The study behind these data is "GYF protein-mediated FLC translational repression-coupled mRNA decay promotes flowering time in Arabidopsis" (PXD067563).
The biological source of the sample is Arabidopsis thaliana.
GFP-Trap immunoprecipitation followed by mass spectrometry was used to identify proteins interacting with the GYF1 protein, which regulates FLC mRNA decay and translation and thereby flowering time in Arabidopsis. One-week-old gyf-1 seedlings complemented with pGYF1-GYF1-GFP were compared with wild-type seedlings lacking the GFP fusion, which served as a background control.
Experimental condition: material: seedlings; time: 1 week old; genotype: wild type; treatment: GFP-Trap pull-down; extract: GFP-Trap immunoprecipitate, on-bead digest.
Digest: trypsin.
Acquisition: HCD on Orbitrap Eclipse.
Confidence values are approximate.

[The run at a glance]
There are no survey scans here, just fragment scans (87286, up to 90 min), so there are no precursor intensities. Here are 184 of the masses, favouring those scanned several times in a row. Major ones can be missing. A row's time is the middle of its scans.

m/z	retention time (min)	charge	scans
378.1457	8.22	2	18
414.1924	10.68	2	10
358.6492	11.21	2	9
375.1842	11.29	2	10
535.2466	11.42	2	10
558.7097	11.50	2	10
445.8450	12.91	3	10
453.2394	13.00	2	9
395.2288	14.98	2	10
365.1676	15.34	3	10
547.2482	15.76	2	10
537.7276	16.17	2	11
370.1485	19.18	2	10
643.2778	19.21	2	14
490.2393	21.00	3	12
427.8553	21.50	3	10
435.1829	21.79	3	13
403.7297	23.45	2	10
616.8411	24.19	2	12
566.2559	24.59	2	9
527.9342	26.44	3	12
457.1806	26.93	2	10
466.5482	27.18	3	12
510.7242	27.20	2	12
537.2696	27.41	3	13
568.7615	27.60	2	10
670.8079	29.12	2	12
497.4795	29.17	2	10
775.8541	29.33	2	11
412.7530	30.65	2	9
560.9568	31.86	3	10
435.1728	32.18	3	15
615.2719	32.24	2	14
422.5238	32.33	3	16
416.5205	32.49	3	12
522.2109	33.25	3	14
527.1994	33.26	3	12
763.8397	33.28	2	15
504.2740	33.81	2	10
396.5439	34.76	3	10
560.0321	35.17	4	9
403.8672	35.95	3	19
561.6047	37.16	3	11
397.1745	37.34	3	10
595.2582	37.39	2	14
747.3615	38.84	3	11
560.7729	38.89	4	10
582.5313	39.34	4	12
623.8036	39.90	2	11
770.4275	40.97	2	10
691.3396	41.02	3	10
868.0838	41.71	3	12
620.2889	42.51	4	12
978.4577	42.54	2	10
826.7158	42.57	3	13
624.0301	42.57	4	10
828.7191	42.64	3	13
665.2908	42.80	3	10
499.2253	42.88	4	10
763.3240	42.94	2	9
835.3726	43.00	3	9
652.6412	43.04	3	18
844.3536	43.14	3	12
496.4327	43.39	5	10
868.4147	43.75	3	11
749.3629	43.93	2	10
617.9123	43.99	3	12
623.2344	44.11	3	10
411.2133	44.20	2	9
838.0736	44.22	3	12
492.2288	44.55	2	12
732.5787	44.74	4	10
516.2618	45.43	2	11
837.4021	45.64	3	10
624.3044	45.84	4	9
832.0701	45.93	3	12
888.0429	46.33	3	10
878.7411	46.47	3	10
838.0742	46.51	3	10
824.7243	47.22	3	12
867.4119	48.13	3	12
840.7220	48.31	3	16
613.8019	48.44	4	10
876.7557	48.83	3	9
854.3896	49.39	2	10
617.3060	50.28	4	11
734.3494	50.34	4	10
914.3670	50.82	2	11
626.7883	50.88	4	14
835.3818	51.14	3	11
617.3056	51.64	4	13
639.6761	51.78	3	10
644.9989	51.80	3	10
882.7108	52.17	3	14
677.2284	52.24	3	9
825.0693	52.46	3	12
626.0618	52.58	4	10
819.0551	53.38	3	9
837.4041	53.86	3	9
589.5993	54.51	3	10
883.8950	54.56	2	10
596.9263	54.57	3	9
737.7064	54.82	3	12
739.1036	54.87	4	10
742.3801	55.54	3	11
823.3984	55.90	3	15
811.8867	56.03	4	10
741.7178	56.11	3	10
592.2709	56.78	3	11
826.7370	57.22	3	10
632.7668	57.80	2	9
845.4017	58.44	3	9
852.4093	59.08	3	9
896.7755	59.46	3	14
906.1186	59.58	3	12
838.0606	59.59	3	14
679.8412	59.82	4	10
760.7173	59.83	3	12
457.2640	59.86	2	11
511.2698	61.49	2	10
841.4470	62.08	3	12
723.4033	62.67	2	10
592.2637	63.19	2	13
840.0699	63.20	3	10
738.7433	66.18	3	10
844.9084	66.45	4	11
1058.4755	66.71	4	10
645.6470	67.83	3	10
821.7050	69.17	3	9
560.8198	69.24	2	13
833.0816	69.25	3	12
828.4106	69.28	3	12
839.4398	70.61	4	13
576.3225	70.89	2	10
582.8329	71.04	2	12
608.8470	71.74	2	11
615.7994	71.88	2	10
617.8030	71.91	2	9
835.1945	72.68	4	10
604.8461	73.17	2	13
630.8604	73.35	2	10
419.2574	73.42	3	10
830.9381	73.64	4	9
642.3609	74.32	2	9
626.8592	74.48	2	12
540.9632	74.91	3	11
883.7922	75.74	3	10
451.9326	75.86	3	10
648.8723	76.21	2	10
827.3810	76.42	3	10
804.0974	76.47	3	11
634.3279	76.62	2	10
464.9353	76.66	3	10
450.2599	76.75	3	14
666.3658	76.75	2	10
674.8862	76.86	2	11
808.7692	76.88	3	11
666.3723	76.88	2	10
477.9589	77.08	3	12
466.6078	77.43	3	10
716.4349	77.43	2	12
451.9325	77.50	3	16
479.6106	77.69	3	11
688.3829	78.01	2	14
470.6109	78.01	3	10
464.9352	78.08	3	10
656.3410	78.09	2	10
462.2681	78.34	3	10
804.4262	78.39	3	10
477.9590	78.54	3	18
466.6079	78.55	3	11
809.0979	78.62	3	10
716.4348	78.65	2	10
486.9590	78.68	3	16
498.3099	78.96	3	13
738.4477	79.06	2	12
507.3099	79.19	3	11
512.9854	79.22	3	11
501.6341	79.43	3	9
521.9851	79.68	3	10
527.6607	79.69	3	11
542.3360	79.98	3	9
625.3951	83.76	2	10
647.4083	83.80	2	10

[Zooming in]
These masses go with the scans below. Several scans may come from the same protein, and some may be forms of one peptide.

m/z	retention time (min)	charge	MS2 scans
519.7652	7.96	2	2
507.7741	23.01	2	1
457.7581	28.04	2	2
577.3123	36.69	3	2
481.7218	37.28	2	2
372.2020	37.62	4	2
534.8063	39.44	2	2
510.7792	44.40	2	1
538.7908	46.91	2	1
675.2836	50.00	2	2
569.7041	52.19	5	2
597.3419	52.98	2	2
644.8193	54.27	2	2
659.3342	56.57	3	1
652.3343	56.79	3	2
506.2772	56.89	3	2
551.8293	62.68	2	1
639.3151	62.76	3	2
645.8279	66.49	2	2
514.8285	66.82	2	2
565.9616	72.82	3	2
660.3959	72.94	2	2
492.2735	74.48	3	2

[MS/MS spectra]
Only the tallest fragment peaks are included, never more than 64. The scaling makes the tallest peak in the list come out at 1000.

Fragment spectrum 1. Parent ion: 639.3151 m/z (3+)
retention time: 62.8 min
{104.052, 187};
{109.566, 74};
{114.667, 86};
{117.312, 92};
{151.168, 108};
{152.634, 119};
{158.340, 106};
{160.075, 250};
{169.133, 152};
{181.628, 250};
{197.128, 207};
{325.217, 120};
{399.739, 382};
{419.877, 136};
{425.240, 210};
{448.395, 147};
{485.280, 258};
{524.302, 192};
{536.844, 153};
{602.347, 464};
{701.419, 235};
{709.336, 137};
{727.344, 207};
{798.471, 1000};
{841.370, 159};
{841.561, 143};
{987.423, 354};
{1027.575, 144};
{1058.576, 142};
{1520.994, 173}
Leading candidate: WPTAPSSMEMPVVEVQK 90%
Explained peaks:
* 602.35 = y5
* 701.42 = y6
* 798.47 = y7
* 399.74 = y7++
* 727.34 = b7
* 987.42 = b9
* 709.34 = b7-H2O
* 169.13 = internal-PV-CO
* 197.13 = internal-PV
* 425.24 = internal-PVVE
* 104.05 = imm M

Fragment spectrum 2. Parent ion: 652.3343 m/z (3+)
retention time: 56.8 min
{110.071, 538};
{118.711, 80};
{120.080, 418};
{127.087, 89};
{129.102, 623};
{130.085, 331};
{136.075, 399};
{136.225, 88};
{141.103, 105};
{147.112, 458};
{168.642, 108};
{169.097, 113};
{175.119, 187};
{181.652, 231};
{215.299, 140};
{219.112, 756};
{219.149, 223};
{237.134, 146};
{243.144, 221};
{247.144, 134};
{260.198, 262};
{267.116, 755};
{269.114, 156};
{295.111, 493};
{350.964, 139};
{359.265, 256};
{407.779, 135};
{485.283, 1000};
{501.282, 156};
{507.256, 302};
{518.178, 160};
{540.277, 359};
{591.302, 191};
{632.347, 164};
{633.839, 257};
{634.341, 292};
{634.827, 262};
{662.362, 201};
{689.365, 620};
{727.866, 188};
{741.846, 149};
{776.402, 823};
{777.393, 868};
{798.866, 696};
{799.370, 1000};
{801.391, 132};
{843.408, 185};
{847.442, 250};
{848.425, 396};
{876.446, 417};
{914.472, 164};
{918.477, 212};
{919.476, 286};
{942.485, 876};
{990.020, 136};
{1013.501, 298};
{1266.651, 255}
Leading candidate: KGPAFGMPGVHVDGMDVLK 99%
Explained peaks:
* 147.11 = y1
* 260.20 = y2
* 359.27 = y3
* 662.36 = y6
* 777.39 = y7
* 876.45 = y8
* 1013.50 = y9
* 507.26 = y9++
* 1266.65 = y12
* 633.84 = y12++
* 727.87 = y14++
* 801.39 = y15++
* 501.28 = b5
* 843.41 = b9
* 942.49 = b10
* 540.28 = b11++
* 798.87 = b16++
* 129.10 = y1-H2O
* 130.09 = y1-NH3
* 169.10 = b2-NH3
* 219.11 = internal-AF
* 237.13 = internal-VH
* 110.07 = imm H
* 120.08 = imm F
* 634.34 = y12++ M+1
* 799.37 = b16++ M+1

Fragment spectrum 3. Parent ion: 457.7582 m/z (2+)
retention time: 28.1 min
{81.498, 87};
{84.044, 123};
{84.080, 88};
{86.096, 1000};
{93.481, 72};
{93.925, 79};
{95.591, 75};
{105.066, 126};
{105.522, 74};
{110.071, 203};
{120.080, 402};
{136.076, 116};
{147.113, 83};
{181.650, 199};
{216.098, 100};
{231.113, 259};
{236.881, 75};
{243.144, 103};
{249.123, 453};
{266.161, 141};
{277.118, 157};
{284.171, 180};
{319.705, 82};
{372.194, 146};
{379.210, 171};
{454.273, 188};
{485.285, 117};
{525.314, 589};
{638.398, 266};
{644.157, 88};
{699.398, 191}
Leading candidate: EFIAGLHK 99%
Explained peaks:
* 147.11 = y1
* 284.17 = y2
* 454.27 = y4
* 525.31 = y5
* 638.40 = y6
* 319.71 = y6++
* 277.12 = b2
* 266.16 = y2-H2O
* 372.19 = b3-H2O
* 249.12 = a2
* 379.21 = internal-AGLH
* 84.04 = imm E-H2O
* 84.08 = imm K-NH3
* 86.10 = imm L/I
* 110.07 = imm H
* 120.08 = imm F

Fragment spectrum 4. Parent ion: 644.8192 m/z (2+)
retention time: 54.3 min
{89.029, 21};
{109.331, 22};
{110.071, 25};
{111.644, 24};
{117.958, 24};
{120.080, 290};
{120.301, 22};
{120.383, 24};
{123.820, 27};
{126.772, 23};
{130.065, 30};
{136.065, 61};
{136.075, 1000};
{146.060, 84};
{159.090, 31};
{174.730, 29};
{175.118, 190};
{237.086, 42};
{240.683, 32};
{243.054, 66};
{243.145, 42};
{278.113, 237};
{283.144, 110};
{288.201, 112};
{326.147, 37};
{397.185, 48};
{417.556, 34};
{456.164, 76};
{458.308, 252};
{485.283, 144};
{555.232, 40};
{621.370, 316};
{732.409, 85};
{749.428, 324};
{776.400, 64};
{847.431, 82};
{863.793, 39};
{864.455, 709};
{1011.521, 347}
Leading candidate: GGYFDQYGIIR 99%
Explained peaks:
* 175.12 = y1
* 288.20 = y2
* 458.31 = y4
* 621.37 = y5
* 749.43 = y6
* 864.46 = y7
* 1011.52 = y8
* 278.11 = b3
* 732.41 = y6-NH3
* 847.43 = y7-NH3
* 120.08 = imm F
* 136.08 = imm Y

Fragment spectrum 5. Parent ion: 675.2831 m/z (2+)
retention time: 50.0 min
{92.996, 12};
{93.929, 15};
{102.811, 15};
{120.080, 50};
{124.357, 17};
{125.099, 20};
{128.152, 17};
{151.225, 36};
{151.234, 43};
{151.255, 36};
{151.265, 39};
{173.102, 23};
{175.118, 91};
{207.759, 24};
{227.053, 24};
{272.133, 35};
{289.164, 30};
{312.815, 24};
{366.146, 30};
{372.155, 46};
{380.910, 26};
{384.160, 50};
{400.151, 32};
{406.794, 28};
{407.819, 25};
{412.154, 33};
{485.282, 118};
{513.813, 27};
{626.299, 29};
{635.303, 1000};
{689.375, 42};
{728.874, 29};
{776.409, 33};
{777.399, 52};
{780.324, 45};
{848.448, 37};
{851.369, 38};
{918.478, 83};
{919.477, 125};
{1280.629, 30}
Leading candidate: none found

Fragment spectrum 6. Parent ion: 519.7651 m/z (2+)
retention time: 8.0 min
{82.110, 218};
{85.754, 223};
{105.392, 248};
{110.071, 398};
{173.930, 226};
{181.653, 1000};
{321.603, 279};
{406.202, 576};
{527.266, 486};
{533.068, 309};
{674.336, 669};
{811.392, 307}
Leading candidate: AGVHFGHGTR 90%
Explained peaks:
* 527.27 = y5
* 674.34 = y6
* 811.39 = y7
* 406.20 = y7++
* 110.07 = imm H

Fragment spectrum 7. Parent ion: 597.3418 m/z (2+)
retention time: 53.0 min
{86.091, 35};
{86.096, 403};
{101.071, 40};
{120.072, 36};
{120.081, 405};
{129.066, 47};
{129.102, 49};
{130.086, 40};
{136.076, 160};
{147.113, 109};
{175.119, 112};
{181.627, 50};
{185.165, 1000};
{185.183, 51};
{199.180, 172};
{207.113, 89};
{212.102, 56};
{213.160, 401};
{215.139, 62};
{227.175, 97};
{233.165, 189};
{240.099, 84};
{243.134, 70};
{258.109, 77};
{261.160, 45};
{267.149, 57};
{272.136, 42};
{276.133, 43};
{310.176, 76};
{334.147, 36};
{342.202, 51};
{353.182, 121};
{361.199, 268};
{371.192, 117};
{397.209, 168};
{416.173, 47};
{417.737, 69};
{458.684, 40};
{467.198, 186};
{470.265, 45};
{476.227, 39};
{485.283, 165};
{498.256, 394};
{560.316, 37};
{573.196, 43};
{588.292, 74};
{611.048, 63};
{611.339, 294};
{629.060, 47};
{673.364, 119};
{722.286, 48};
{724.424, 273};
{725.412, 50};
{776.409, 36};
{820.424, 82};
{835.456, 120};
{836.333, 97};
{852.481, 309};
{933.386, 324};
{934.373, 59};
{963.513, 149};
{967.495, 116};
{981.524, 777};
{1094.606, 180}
Leading candidate: VLEQLLTSYK 99%
Explained peaks:
* 147.11 = y1
* 310.18 = y2
* 397.21 = y3
* 498.26 = y4
* 611.34 = y5
* 724.42 = y6
* 852.48 = y7
* 981.52 = y8
* 1094.61 = y9
* 213.16 = b2
* 342.20 = b3
* 470.27 = b4
* 129.10 = y1-H2O
* 130.09 = y1-NH3
* 835.46 = y7-NH3
* 417.74 = y7-H2O++
* 963.51 = y8-H2O
* 185.17 = a2
* 199.18 = internal-LL-CO
* 215.14 = internal-LT
* 227.18 = internal-LL
* 240.10 = internal-EQ-H2O
* 243.13 = internal-LE
* 258.11 = internal-EQ
* 353.18 = internal-LEQ-H2O
* 371.19 = internal-LEQ
* 86.10 = imm L/I
* 101.07 = imm Q
* 136.08 = imm Y

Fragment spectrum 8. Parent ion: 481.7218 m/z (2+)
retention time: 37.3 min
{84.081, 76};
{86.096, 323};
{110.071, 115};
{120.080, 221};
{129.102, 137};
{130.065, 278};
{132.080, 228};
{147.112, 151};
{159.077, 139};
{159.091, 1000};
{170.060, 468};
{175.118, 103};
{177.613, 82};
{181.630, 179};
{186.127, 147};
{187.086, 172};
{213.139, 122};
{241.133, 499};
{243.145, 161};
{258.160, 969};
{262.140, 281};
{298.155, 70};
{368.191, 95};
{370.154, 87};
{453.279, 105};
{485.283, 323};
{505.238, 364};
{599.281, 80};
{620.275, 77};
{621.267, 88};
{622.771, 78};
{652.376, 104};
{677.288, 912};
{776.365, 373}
Leading candidate: WVGDGWDK 99%
Explained peaks:
* 147.11 = y1
* 262.14 = y2
* 505.24 = y4
* 620.28 = y5
* 677.29 = y6
* 776.37 = y7
* 129.10 = y1-H2O
* 258.16 = a2
* 84.08 = imm K-NH3
* 159.09 = imm W

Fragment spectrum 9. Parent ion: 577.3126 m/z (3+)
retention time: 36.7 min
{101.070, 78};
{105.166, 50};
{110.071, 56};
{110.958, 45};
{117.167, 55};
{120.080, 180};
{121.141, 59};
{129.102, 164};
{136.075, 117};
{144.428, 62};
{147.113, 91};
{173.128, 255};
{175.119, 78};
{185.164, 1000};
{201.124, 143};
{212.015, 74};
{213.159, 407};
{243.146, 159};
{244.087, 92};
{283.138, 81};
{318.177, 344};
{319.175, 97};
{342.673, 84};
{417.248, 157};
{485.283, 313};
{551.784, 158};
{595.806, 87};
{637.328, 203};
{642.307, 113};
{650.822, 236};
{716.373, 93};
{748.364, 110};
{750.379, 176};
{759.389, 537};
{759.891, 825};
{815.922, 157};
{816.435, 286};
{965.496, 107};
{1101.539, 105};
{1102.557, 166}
Leading candidate: VLSIQSHTVQGYVGNK 99%
Explained peaks:
* 147.11 = y1
* 318.18 = y3
* 417.25 = y4
* 637.33 = y6
* 965.50 = y9
* 1102.56 = y10
* 551.78 = y10++
* 759.39 = y14++
* 815.92 = y15++
* 213.16 = b2
* 129.10 = y1-H2O
* 243.15 = y2-H2O
* 748.36 = y7-NH3
* 650.82 = y12-NH3++
* 750.38 = y14-H2O++
* 185.16 = a2
* 173.13 = internal-LS-CO
* 201.12 = internal-LS
* 101.07 = imm Q
* 110.07 = imm H
* 136.08 = imm Y
* 759.89 = y14++ M+1

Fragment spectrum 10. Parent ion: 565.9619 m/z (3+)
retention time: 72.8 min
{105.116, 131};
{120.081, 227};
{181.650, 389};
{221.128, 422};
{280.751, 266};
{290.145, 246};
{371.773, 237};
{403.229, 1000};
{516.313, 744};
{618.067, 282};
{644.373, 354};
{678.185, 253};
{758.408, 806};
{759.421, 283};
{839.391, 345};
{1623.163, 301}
Leading candidate: TFQYEGLVNQIIDR 90%
Explained peaks:
* 290.15 = y2
* 403.23 = y3
* 516.31 = y4
* 644.37 = y5
* 758.41 = y6
* 839.39 = b7
* 221.13 = a2
* 120.08 = imm F

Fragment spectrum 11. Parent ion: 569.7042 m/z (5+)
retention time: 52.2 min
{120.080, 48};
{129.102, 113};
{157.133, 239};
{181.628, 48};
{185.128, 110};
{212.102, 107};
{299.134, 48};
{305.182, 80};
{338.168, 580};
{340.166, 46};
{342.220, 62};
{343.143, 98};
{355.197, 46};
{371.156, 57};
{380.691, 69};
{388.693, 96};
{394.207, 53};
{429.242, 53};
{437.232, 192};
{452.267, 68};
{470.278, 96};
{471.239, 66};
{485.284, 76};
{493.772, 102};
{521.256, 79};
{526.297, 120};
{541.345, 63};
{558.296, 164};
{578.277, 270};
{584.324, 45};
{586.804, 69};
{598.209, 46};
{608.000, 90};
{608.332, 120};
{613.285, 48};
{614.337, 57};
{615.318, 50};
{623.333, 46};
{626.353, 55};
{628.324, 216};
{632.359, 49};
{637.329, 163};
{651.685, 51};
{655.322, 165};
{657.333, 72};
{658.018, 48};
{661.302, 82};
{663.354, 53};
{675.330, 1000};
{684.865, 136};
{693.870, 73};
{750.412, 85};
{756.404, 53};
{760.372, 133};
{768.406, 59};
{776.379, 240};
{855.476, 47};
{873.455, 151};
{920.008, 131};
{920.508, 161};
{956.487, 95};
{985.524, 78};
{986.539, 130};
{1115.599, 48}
Leading candidate: ALSDHHVLLEGTLLKPNMVTPGSESAK 99%
Explained peaks:
* 305.18 = y3
* 521.26 = y5
* 578.28 = y6
* 675.33 = y7
* 338.17 = y7++
* 776.38 = y8
* 388.69 = y8++
* 658.02 = y19+++
* 185.13 = b2
* 661.30 = b6
* 760.37 = b7
* 380.69 = b7++
* 873.46 = b8
* 437.23 = b8++
* 986.54 = b9
* 493.77 = b9++
* 558.30 = b10++
* 586.80 = b11++
* 637.33 = b12++
* 693.87 = b13++
* 750.41 = b14++
* 920.01 = b17++
* 985.52 = b18++
* 756.40 = b21+++
* 129.10 = y1-H2O
* 628.32 = b12-H2O++
* 684.87 = b13-H2O++
* 157.13 = a2
* 212.10 = internal-PN
* 343.14 = internal-PNM
* 355.20 = internal-VTPG
* 371.16 = internal-PGSE
* 471.24 = internal-KPNM
* 920.51 = b17++ M+1

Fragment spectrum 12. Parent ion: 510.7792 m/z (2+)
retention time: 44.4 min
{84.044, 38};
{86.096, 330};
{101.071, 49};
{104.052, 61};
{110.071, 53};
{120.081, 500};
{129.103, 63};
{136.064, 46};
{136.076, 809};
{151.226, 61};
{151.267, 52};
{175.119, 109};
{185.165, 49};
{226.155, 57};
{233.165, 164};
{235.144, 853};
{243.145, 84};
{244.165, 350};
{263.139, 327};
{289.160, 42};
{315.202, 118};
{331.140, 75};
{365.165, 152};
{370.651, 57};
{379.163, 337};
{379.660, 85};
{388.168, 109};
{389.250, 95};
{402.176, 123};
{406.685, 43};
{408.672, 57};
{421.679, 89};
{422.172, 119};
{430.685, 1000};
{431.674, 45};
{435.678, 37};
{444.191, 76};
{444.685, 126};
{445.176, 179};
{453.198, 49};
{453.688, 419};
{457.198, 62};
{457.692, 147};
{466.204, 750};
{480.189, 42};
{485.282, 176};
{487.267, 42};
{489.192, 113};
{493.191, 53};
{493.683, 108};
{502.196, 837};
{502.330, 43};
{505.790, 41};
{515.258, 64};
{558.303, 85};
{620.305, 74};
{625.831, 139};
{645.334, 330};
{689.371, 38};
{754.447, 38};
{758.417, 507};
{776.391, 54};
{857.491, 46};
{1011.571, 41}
Leading candidate: YVISGWAPK 99%
Explained peaks:
* 244.17 = y2
* 315.20 = y3
* 558.30 = y5
* 645.33 = y6
* 758.42 = y7
* 857.49 = y8
* 263.14 = b2
* 129.10 = y1-H2O
* 226.16 = y2-H2O
* 235.14 = a2
* 331.14 = internal-SGW
* 402.18 = internal-SGWA
* 86.10 = imm L/I
* 136.08 = imm Y

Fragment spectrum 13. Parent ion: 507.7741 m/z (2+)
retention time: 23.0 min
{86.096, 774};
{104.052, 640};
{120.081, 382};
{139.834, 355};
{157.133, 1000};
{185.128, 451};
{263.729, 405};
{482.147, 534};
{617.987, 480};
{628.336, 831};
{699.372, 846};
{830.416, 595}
Leading candidate: ALMAGLSSHK 90%
Explained peaks:
* 628.34 = y6
* 699.37 = y7
* 830.42 = y8
* 185.13 = b2
* 157.13 = a2
* 86.10 = imm L/I
* 104.05 = imm M

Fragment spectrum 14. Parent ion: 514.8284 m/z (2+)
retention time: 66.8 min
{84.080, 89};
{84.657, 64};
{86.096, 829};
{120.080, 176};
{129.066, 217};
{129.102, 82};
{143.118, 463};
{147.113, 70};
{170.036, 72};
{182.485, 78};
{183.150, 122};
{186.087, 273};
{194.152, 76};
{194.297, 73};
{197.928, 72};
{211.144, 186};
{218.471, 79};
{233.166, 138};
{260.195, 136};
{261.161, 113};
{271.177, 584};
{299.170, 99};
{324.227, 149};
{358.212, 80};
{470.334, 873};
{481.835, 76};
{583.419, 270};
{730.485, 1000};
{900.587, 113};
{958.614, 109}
Leading candidate: AGGIFLPIIK 99%
Explained peaks:
* 147.11 = y1
* 260.20 = y2
* 470.33 = y4
* 583.42 = y5
* 730.49 = y6
* 900.59 = y8
* 129.07 = b2
* 186.09 = b3
* 299.17 = b4
* 129.10 = y1-H2O
* 271.18 = a4
* 183.15 = internal-LP-CO
* 211.14 = internal-LP
* 233.17 = internal-IF-CO
* 261.16 = internal-IF
* 324.23 = internal-LPI
* 358.21 = internal-FLP
* 84.08 = imm K-NH3
* 86.10 = imm L/I
* 120.08 = imm F

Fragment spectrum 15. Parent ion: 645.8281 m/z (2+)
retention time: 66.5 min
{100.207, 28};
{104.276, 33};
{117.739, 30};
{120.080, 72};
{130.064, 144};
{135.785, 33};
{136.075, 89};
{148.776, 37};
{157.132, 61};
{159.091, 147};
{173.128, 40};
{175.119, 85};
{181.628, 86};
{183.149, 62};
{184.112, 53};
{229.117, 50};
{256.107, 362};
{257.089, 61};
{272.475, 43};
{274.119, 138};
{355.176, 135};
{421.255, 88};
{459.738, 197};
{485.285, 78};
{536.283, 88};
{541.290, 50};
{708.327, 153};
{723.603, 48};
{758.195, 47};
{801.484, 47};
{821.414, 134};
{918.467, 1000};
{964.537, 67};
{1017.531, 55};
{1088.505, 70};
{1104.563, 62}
Leading candidate: WSVPLGDDVFR 99%
Explained peaks:
* 175.12 = y1
* 421.26 = y3
* 536.28 = y4
* 708.33 = y6
* 821.41 = y7
* 918.47 = y8
* 459.74 = y8++
* 1017.53 = y9
* 1104.56 = y10
* 274.12 = b2
* 256.11 = b2-H2O
* 355.18 = b3-H2O
* 120.08 = imm F
* 159.09 = imm W

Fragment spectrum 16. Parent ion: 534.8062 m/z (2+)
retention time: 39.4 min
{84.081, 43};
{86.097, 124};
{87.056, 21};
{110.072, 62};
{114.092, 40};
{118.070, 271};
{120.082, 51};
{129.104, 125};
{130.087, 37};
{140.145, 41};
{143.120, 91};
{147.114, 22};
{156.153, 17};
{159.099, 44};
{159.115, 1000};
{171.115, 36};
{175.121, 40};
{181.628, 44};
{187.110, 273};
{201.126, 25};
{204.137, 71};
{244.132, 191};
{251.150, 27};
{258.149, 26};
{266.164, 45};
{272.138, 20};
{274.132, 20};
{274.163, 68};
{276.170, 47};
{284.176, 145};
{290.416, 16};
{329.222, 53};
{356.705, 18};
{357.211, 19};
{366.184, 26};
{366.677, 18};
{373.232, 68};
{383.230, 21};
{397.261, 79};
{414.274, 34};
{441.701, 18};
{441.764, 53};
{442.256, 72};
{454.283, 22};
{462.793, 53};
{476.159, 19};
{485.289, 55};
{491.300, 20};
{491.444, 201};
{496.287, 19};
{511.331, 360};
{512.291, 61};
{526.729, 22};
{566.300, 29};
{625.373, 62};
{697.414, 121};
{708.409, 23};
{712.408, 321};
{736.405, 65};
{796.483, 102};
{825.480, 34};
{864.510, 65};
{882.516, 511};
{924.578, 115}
Leading candidate: SVGLSLDLHK 99%
Explained peaks:
* 147.11 = y1
* 284.18 = y2
* 397.26 = y3
* 512.29 = y4
* 625.37 = y5
* 712.41 = y6
* 356.71 = y6++
* 825.48 = y7
* 882.52 = y8
* 441.76 = y8++
* 491.30 = y9++
* 187.11 = b2
* 244.13 = b3
* 357.21 = b4
* 129.10 = y1-H2O
* 130.09 = y1-NH3
* 266.16 = y2-H2O
* 864.51 = y8-H2O
* 159.12 = a2
* 329.22 = a4
* 143.12 = internal-GL-CO
* 171.12 = internal-GL
* 201.13 = internal-LS
* 258.15 = internal-GLS
* 366.18 = internal-DLH
* 84.08 = imm K-NH3
* 86.10 = imm L/I
* 110.07 = imm H

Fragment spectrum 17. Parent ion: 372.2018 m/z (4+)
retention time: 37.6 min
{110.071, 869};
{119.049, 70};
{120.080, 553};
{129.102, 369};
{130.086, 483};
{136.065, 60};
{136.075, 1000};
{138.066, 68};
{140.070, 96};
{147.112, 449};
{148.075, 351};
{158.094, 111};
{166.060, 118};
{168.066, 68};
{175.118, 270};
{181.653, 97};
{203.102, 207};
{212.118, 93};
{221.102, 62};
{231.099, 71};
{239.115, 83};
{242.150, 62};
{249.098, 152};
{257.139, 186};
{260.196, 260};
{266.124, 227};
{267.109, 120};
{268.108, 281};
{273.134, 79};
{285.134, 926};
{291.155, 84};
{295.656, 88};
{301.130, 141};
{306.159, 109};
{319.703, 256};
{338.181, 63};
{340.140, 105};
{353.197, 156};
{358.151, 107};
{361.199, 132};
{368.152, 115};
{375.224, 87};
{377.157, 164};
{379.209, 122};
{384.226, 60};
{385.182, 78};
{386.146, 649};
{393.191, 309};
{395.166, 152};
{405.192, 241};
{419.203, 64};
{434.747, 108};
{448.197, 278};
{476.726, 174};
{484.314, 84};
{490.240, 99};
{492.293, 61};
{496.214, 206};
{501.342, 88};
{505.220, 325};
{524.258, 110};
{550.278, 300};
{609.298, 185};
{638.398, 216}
Leading candidate: FHYGLTEHQLLK 99%
Explained peaks:
* 147.11 = y1
* 260.20 = y2
* 501.34 = y4
* 638.40 = y5
* 319.70 = y5++
* 384.23 = y6++
* 434.75 = y7++
* 285.13 = b2
* 448.20 = b3
* 505.22 = b4
* 129.10 = y1-H2O
* 130.09 = y1-NH3
* 484.31 = y4-NH3
* 257.14 = a2
* 203.10 = internal-TE-CO
* 231.10 = internal-TE
* 239.12 = internal-EH-CO
* 242.15 = internal-QL
* 249.10 = internal-EH-H2O
* 266.12 = internal-HQ
* 267.11 = internal-EH
* 273.13 = internal-HY-CO
* 301.13 = internal-HY
* 358.15 = internal-HYG
* 377.16 = internal-EHQ-H2O
* 379.21 = internal-HQL
* 395.17 = internal-EHQ
* 492.29 = internal-HQLL
* 496.21 = internal-TEHQ
* 110.07 = imm H
* 120.08 = imm F
* 136.08 = imm Y

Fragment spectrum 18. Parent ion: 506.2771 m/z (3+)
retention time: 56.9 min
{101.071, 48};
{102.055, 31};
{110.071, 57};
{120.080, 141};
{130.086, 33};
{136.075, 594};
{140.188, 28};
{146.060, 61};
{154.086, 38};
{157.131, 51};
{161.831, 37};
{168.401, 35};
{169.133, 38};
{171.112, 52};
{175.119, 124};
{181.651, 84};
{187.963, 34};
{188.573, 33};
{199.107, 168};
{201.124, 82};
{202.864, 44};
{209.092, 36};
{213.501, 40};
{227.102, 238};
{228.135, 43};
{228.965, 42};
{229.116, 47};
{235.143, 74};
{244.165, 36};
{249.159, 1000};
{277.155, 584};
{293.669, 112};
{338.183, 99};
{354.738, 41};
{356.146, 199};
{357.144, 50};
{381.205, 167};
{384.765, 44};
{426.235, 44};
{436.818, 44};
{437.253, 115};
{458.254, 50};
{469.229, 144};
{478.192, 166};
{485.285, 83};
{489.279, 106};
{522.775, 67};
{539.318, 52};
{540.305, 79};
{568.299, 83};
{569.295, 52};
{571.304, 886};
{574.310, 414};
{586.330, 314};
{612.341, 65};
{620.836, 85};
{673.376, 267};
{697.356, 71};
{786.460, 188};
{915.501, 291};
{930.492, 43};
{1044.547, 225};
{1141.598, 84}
Leading candidate: LYVPEELVHVYR 99%
Explained peaks:
* 175.12 = y1
* 338.18 = y2
* 437.25 = y3
* 574.31 = y4
* 673.38 = y5
* 786.46 = y6
* 915.50 = y7
* 458.25 = y7++
* 1044.55 = y8
* 522.78 = y8++
* 1141.60 = y9
* 571.30 = y9++
* 381.21 = y9+++
* 620.84 = y10++
* 277.16 = b2
* 249.16 = a2
* 199.11 = internal-PE-CO
* 209.09 = internal-PE-H2O
* 227.10 = internal-PE
* 356.15 = internal-PEE
* 469.23 = internal-PEEL
* 568.30 = internal-PEELV
* 102.06 = imm E
* 110.07 = imm H
* 136.08 = imm Y

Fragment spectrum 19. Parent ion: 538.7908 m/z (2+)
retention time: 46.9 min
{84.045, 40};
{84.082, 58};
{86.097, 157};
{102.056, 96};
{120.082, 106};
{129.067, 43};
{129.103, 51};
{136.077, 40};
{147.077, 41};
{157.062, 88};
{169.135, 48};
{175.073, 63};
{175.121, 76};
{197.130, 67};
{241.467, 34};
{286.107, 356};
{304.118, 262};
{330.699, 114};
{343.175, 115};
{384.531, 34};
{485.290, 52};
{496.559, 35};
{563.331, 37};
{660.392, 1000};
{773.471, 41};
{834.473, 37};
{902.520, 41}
Leading candidate: SSEIPAFIGR 99%
Explained peaks:
* 175.12 = y1
* 563.33 = y5
* 660.39 = y6
* 330.70 = y6++
* 773.47 = y7
* 902.52 = y8
* 175.07 = b2
* 304.12 = b3
* 157.06 = b2-H2O
* 286.11 = b3-H2O
* 147.08 = a2
* 84.05 = imm E-H2O
* 86.10 = imm L/I
* 102.06 = imm E
* 120.08 = imm F

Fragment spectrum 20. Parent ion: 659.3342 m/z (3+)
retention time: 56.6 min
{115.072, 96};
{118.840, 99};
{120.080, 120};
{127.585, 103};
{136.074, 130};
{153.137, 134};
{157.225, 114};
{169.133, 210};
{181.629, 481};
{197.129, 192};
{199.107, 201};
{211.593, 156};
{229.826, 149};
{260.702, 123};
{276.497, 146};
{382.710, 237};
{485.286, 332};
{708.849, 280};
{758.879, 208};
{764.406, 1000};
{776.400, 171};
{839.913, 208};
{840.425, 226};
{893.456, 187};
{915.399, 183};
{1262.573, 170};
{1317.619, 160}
Leading candidate: TPVYVVTEGHEPPFFTR 90%
Explained peaks:
* 764.41 = y6
* 382.71 = y6++
* 893.46 = y7
* 1317.62 = y11
* 708.85 = y12++
* 839.91 = y14++
* 199.11 = b2
* 169.13 = internal-PV-CO
* 197.13 = internal-PV
* 120.08 = imm F
* 136.07 = imm Y

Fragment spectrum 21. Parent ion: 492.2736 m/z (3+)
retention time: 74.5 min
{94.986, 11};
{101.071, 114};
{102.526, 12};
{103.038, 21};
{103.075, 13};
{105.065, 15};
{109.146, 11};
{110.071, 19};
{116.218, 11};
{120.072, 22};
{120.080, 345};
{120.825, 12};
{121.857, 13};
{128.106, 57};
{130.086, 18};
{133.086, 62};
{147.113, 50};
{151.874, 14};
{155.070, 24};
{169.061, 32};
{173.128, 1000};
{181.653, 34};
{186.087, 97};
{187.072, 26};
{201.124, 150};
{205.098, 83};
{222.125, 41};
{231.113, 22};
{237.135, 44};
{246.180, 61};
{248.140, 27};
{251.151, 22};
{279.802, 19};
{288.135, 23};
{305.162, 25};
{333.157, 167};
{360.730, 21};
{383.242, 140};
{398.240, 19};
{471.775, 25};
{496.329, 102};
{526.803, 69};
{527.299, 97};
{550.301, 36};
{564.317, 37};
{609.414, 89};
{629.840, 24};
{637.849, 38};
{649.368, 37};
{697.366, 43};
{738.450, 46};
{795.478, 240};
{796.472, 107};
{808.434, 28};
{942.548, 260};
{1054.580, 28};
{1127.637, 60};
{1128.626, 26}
Leading candidate: SIFGQFGELLHVK 99%
Explained peaks:
* 147.11 = y1
* 246.18 = y2
* 383.24 = y3
* 496.33 = y4
* 609.41 = y5
* 738.45 = y6
* 795.48 = y7
* 398.24 = y7++
* 942.55 = y8
* 471.78 = y8++
* 1127.64 = y10
* 564.32 = y10++
* 637.85 = y11++
* 201.12 = b2
* 130.09 = y1-NH3
* 360.73 = y6-H2O++
* 526.80 = y9-H2O++
* 527.30 = y9-NH3++
* 173.13 = a2
* 169.06 = internal-GE-H2O
* 186.09 = internal-GQ
* 187.07 = internal-GE
* 205.10 = internal-FG
* 237.14 = internal-HV
* 251.15 = internal-LH
* 333.16 = internal-FGQ
* 101.07 = imm Q
* 110.07 = imm H
* 120.08 = imm F

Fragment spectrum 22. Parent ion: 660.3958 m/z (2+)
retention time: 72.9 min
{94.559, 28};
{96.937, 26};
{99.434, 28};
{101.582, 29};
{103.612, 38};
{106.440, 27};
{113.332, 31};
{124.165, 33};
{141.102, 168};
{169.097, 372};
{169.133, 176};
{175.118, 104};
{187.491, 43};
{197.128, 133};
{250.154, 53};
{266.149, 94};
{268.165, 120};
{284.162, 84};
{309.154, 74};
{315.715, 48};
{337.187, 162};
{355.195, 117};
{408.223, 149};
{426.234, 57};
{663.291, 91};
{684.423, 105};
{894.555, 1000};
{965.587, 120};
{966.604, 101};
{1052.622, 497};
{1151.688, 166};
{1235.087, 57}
Leading candidate: APVSAPLPLLWR 99%
Explained peaks:
* 175.12 = y1
* 684.42 = y5
* 894.56 = y7
* 965.59 = y8
* 1052.62 = y9
* 1151.69 = y10
* 169.10 = b2
* 268.17 = b3
* 355.20 = b4
* 426.23 = b5
* 250.15 = b3-H2O
* 337.19 = b4-H2O
* 408.22 = b5-H2O
* 141.10 = a2
* 169.13 = internal-PV-CO
* 197.13 = internal-PV
* 266.15 = internal-PVS-H2O
* 284.16 = internal-PVS

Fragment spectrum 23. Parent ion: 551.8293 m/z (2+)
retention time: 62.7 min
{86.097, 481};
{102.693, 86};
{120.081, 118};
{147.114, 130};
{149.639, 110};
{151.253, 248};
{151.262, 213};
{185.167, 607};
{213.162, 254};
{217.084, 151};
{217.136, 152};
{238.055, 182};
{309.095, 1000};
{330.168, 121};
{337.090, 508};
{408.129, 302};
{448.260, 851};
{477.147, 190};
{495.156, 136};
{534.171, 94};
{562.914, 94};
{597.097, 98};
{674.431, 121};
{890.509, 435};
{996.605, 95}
Leading candidate: VLSELIPGFK 90%
Explained peaks:
* 147.11 = y1
* 448.26 = y4
* 674.43 = y6
* 890.51 = y8
* 213.16 = b2
* 185.17 = a2
* 217.08 = internal-SE
* 330.17 = internal-LSE
* 86.10 = imm L/I
* 120.08 = imm F

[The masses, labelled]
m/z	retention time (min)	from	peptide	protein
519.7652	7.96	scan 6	AGVHFGHGTR	rps2
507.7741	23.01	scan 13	ALMAGLSSHK	T10O24.12 (Q9XIK2)
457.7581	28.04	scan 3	EFIAGLHK	CBBY
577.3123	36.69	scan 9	VLSIQSHTVQGYVGNK	PK
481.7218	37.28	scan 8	WVGDGWDK	LESV
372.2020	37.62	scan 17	FHYGLTEHQLLK	rps4
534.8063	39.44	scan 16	SVGLSLDLHK	HSK
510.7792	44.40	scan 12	YVISGWAPK	DHAR1
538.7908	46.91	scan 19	SSEIPAFIGR	Uncharacterized protein (F4JKZ9)
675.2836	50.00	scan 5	unknown	-
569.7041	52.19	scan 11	ALSDHHVLLEGTLLKPNMVTPGSESAK	FBA6
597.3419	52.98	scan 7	VLEQLLTSYK	ALDH7B4
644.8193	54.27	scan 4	GGYFDQYGIIR	G6PD1
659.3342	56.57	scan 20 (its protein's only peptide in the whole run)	TPVYVVTEGHEPPFFTR	VLN1 (rests on one peptide)
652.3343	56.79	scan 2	KGPAFGMPGVHVDGMDVLK	Pyruvate dehydrogenase E1 component subunit alpha (A0A7G2DRX4)
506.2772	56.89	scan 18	LYVPEELVHVYR	PK
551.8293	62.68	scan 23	VLSELIPGFK	Uncharacterized protein (Q9LHM0)
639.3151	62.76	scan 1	WPTAPSSMEMPVVEVQK	Cyclin delta-3 (Q8RWU1)
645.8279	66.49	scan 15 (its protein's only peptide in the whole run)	WSVPLGDDVFR	HSP21.7 (rests on one peptide)
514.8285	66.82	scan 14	AGGIFLPIIK	DIT2-1
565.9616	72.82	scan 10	TFQYEGLVNQIIDR	rps4
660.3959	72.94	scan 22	APVSAPLPLLWR	Uncharacterized protein (Q9LHM0)
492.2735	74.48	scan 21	SIFGQFGELLHVK	RBP45A

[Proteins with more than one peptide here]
- Scans 9 and 18: 2 peptides of Pyridoxal kinase (PK, Q8W1X2). These scans cover residues 18-33 and 133-144 of its 309 residues.
- Scans 10 and 17: 2 peptides of Small ribosomal subunit protein uS4c (rps4, P56799). These scans cover residues 56-67 and 168-181 of its 201 residues.
- Scans 22 and 23: 2 peptides of Uncharacterized protein (Q9LHM0). These scans cover residues 381-392 and 739-748 of its 769 residues.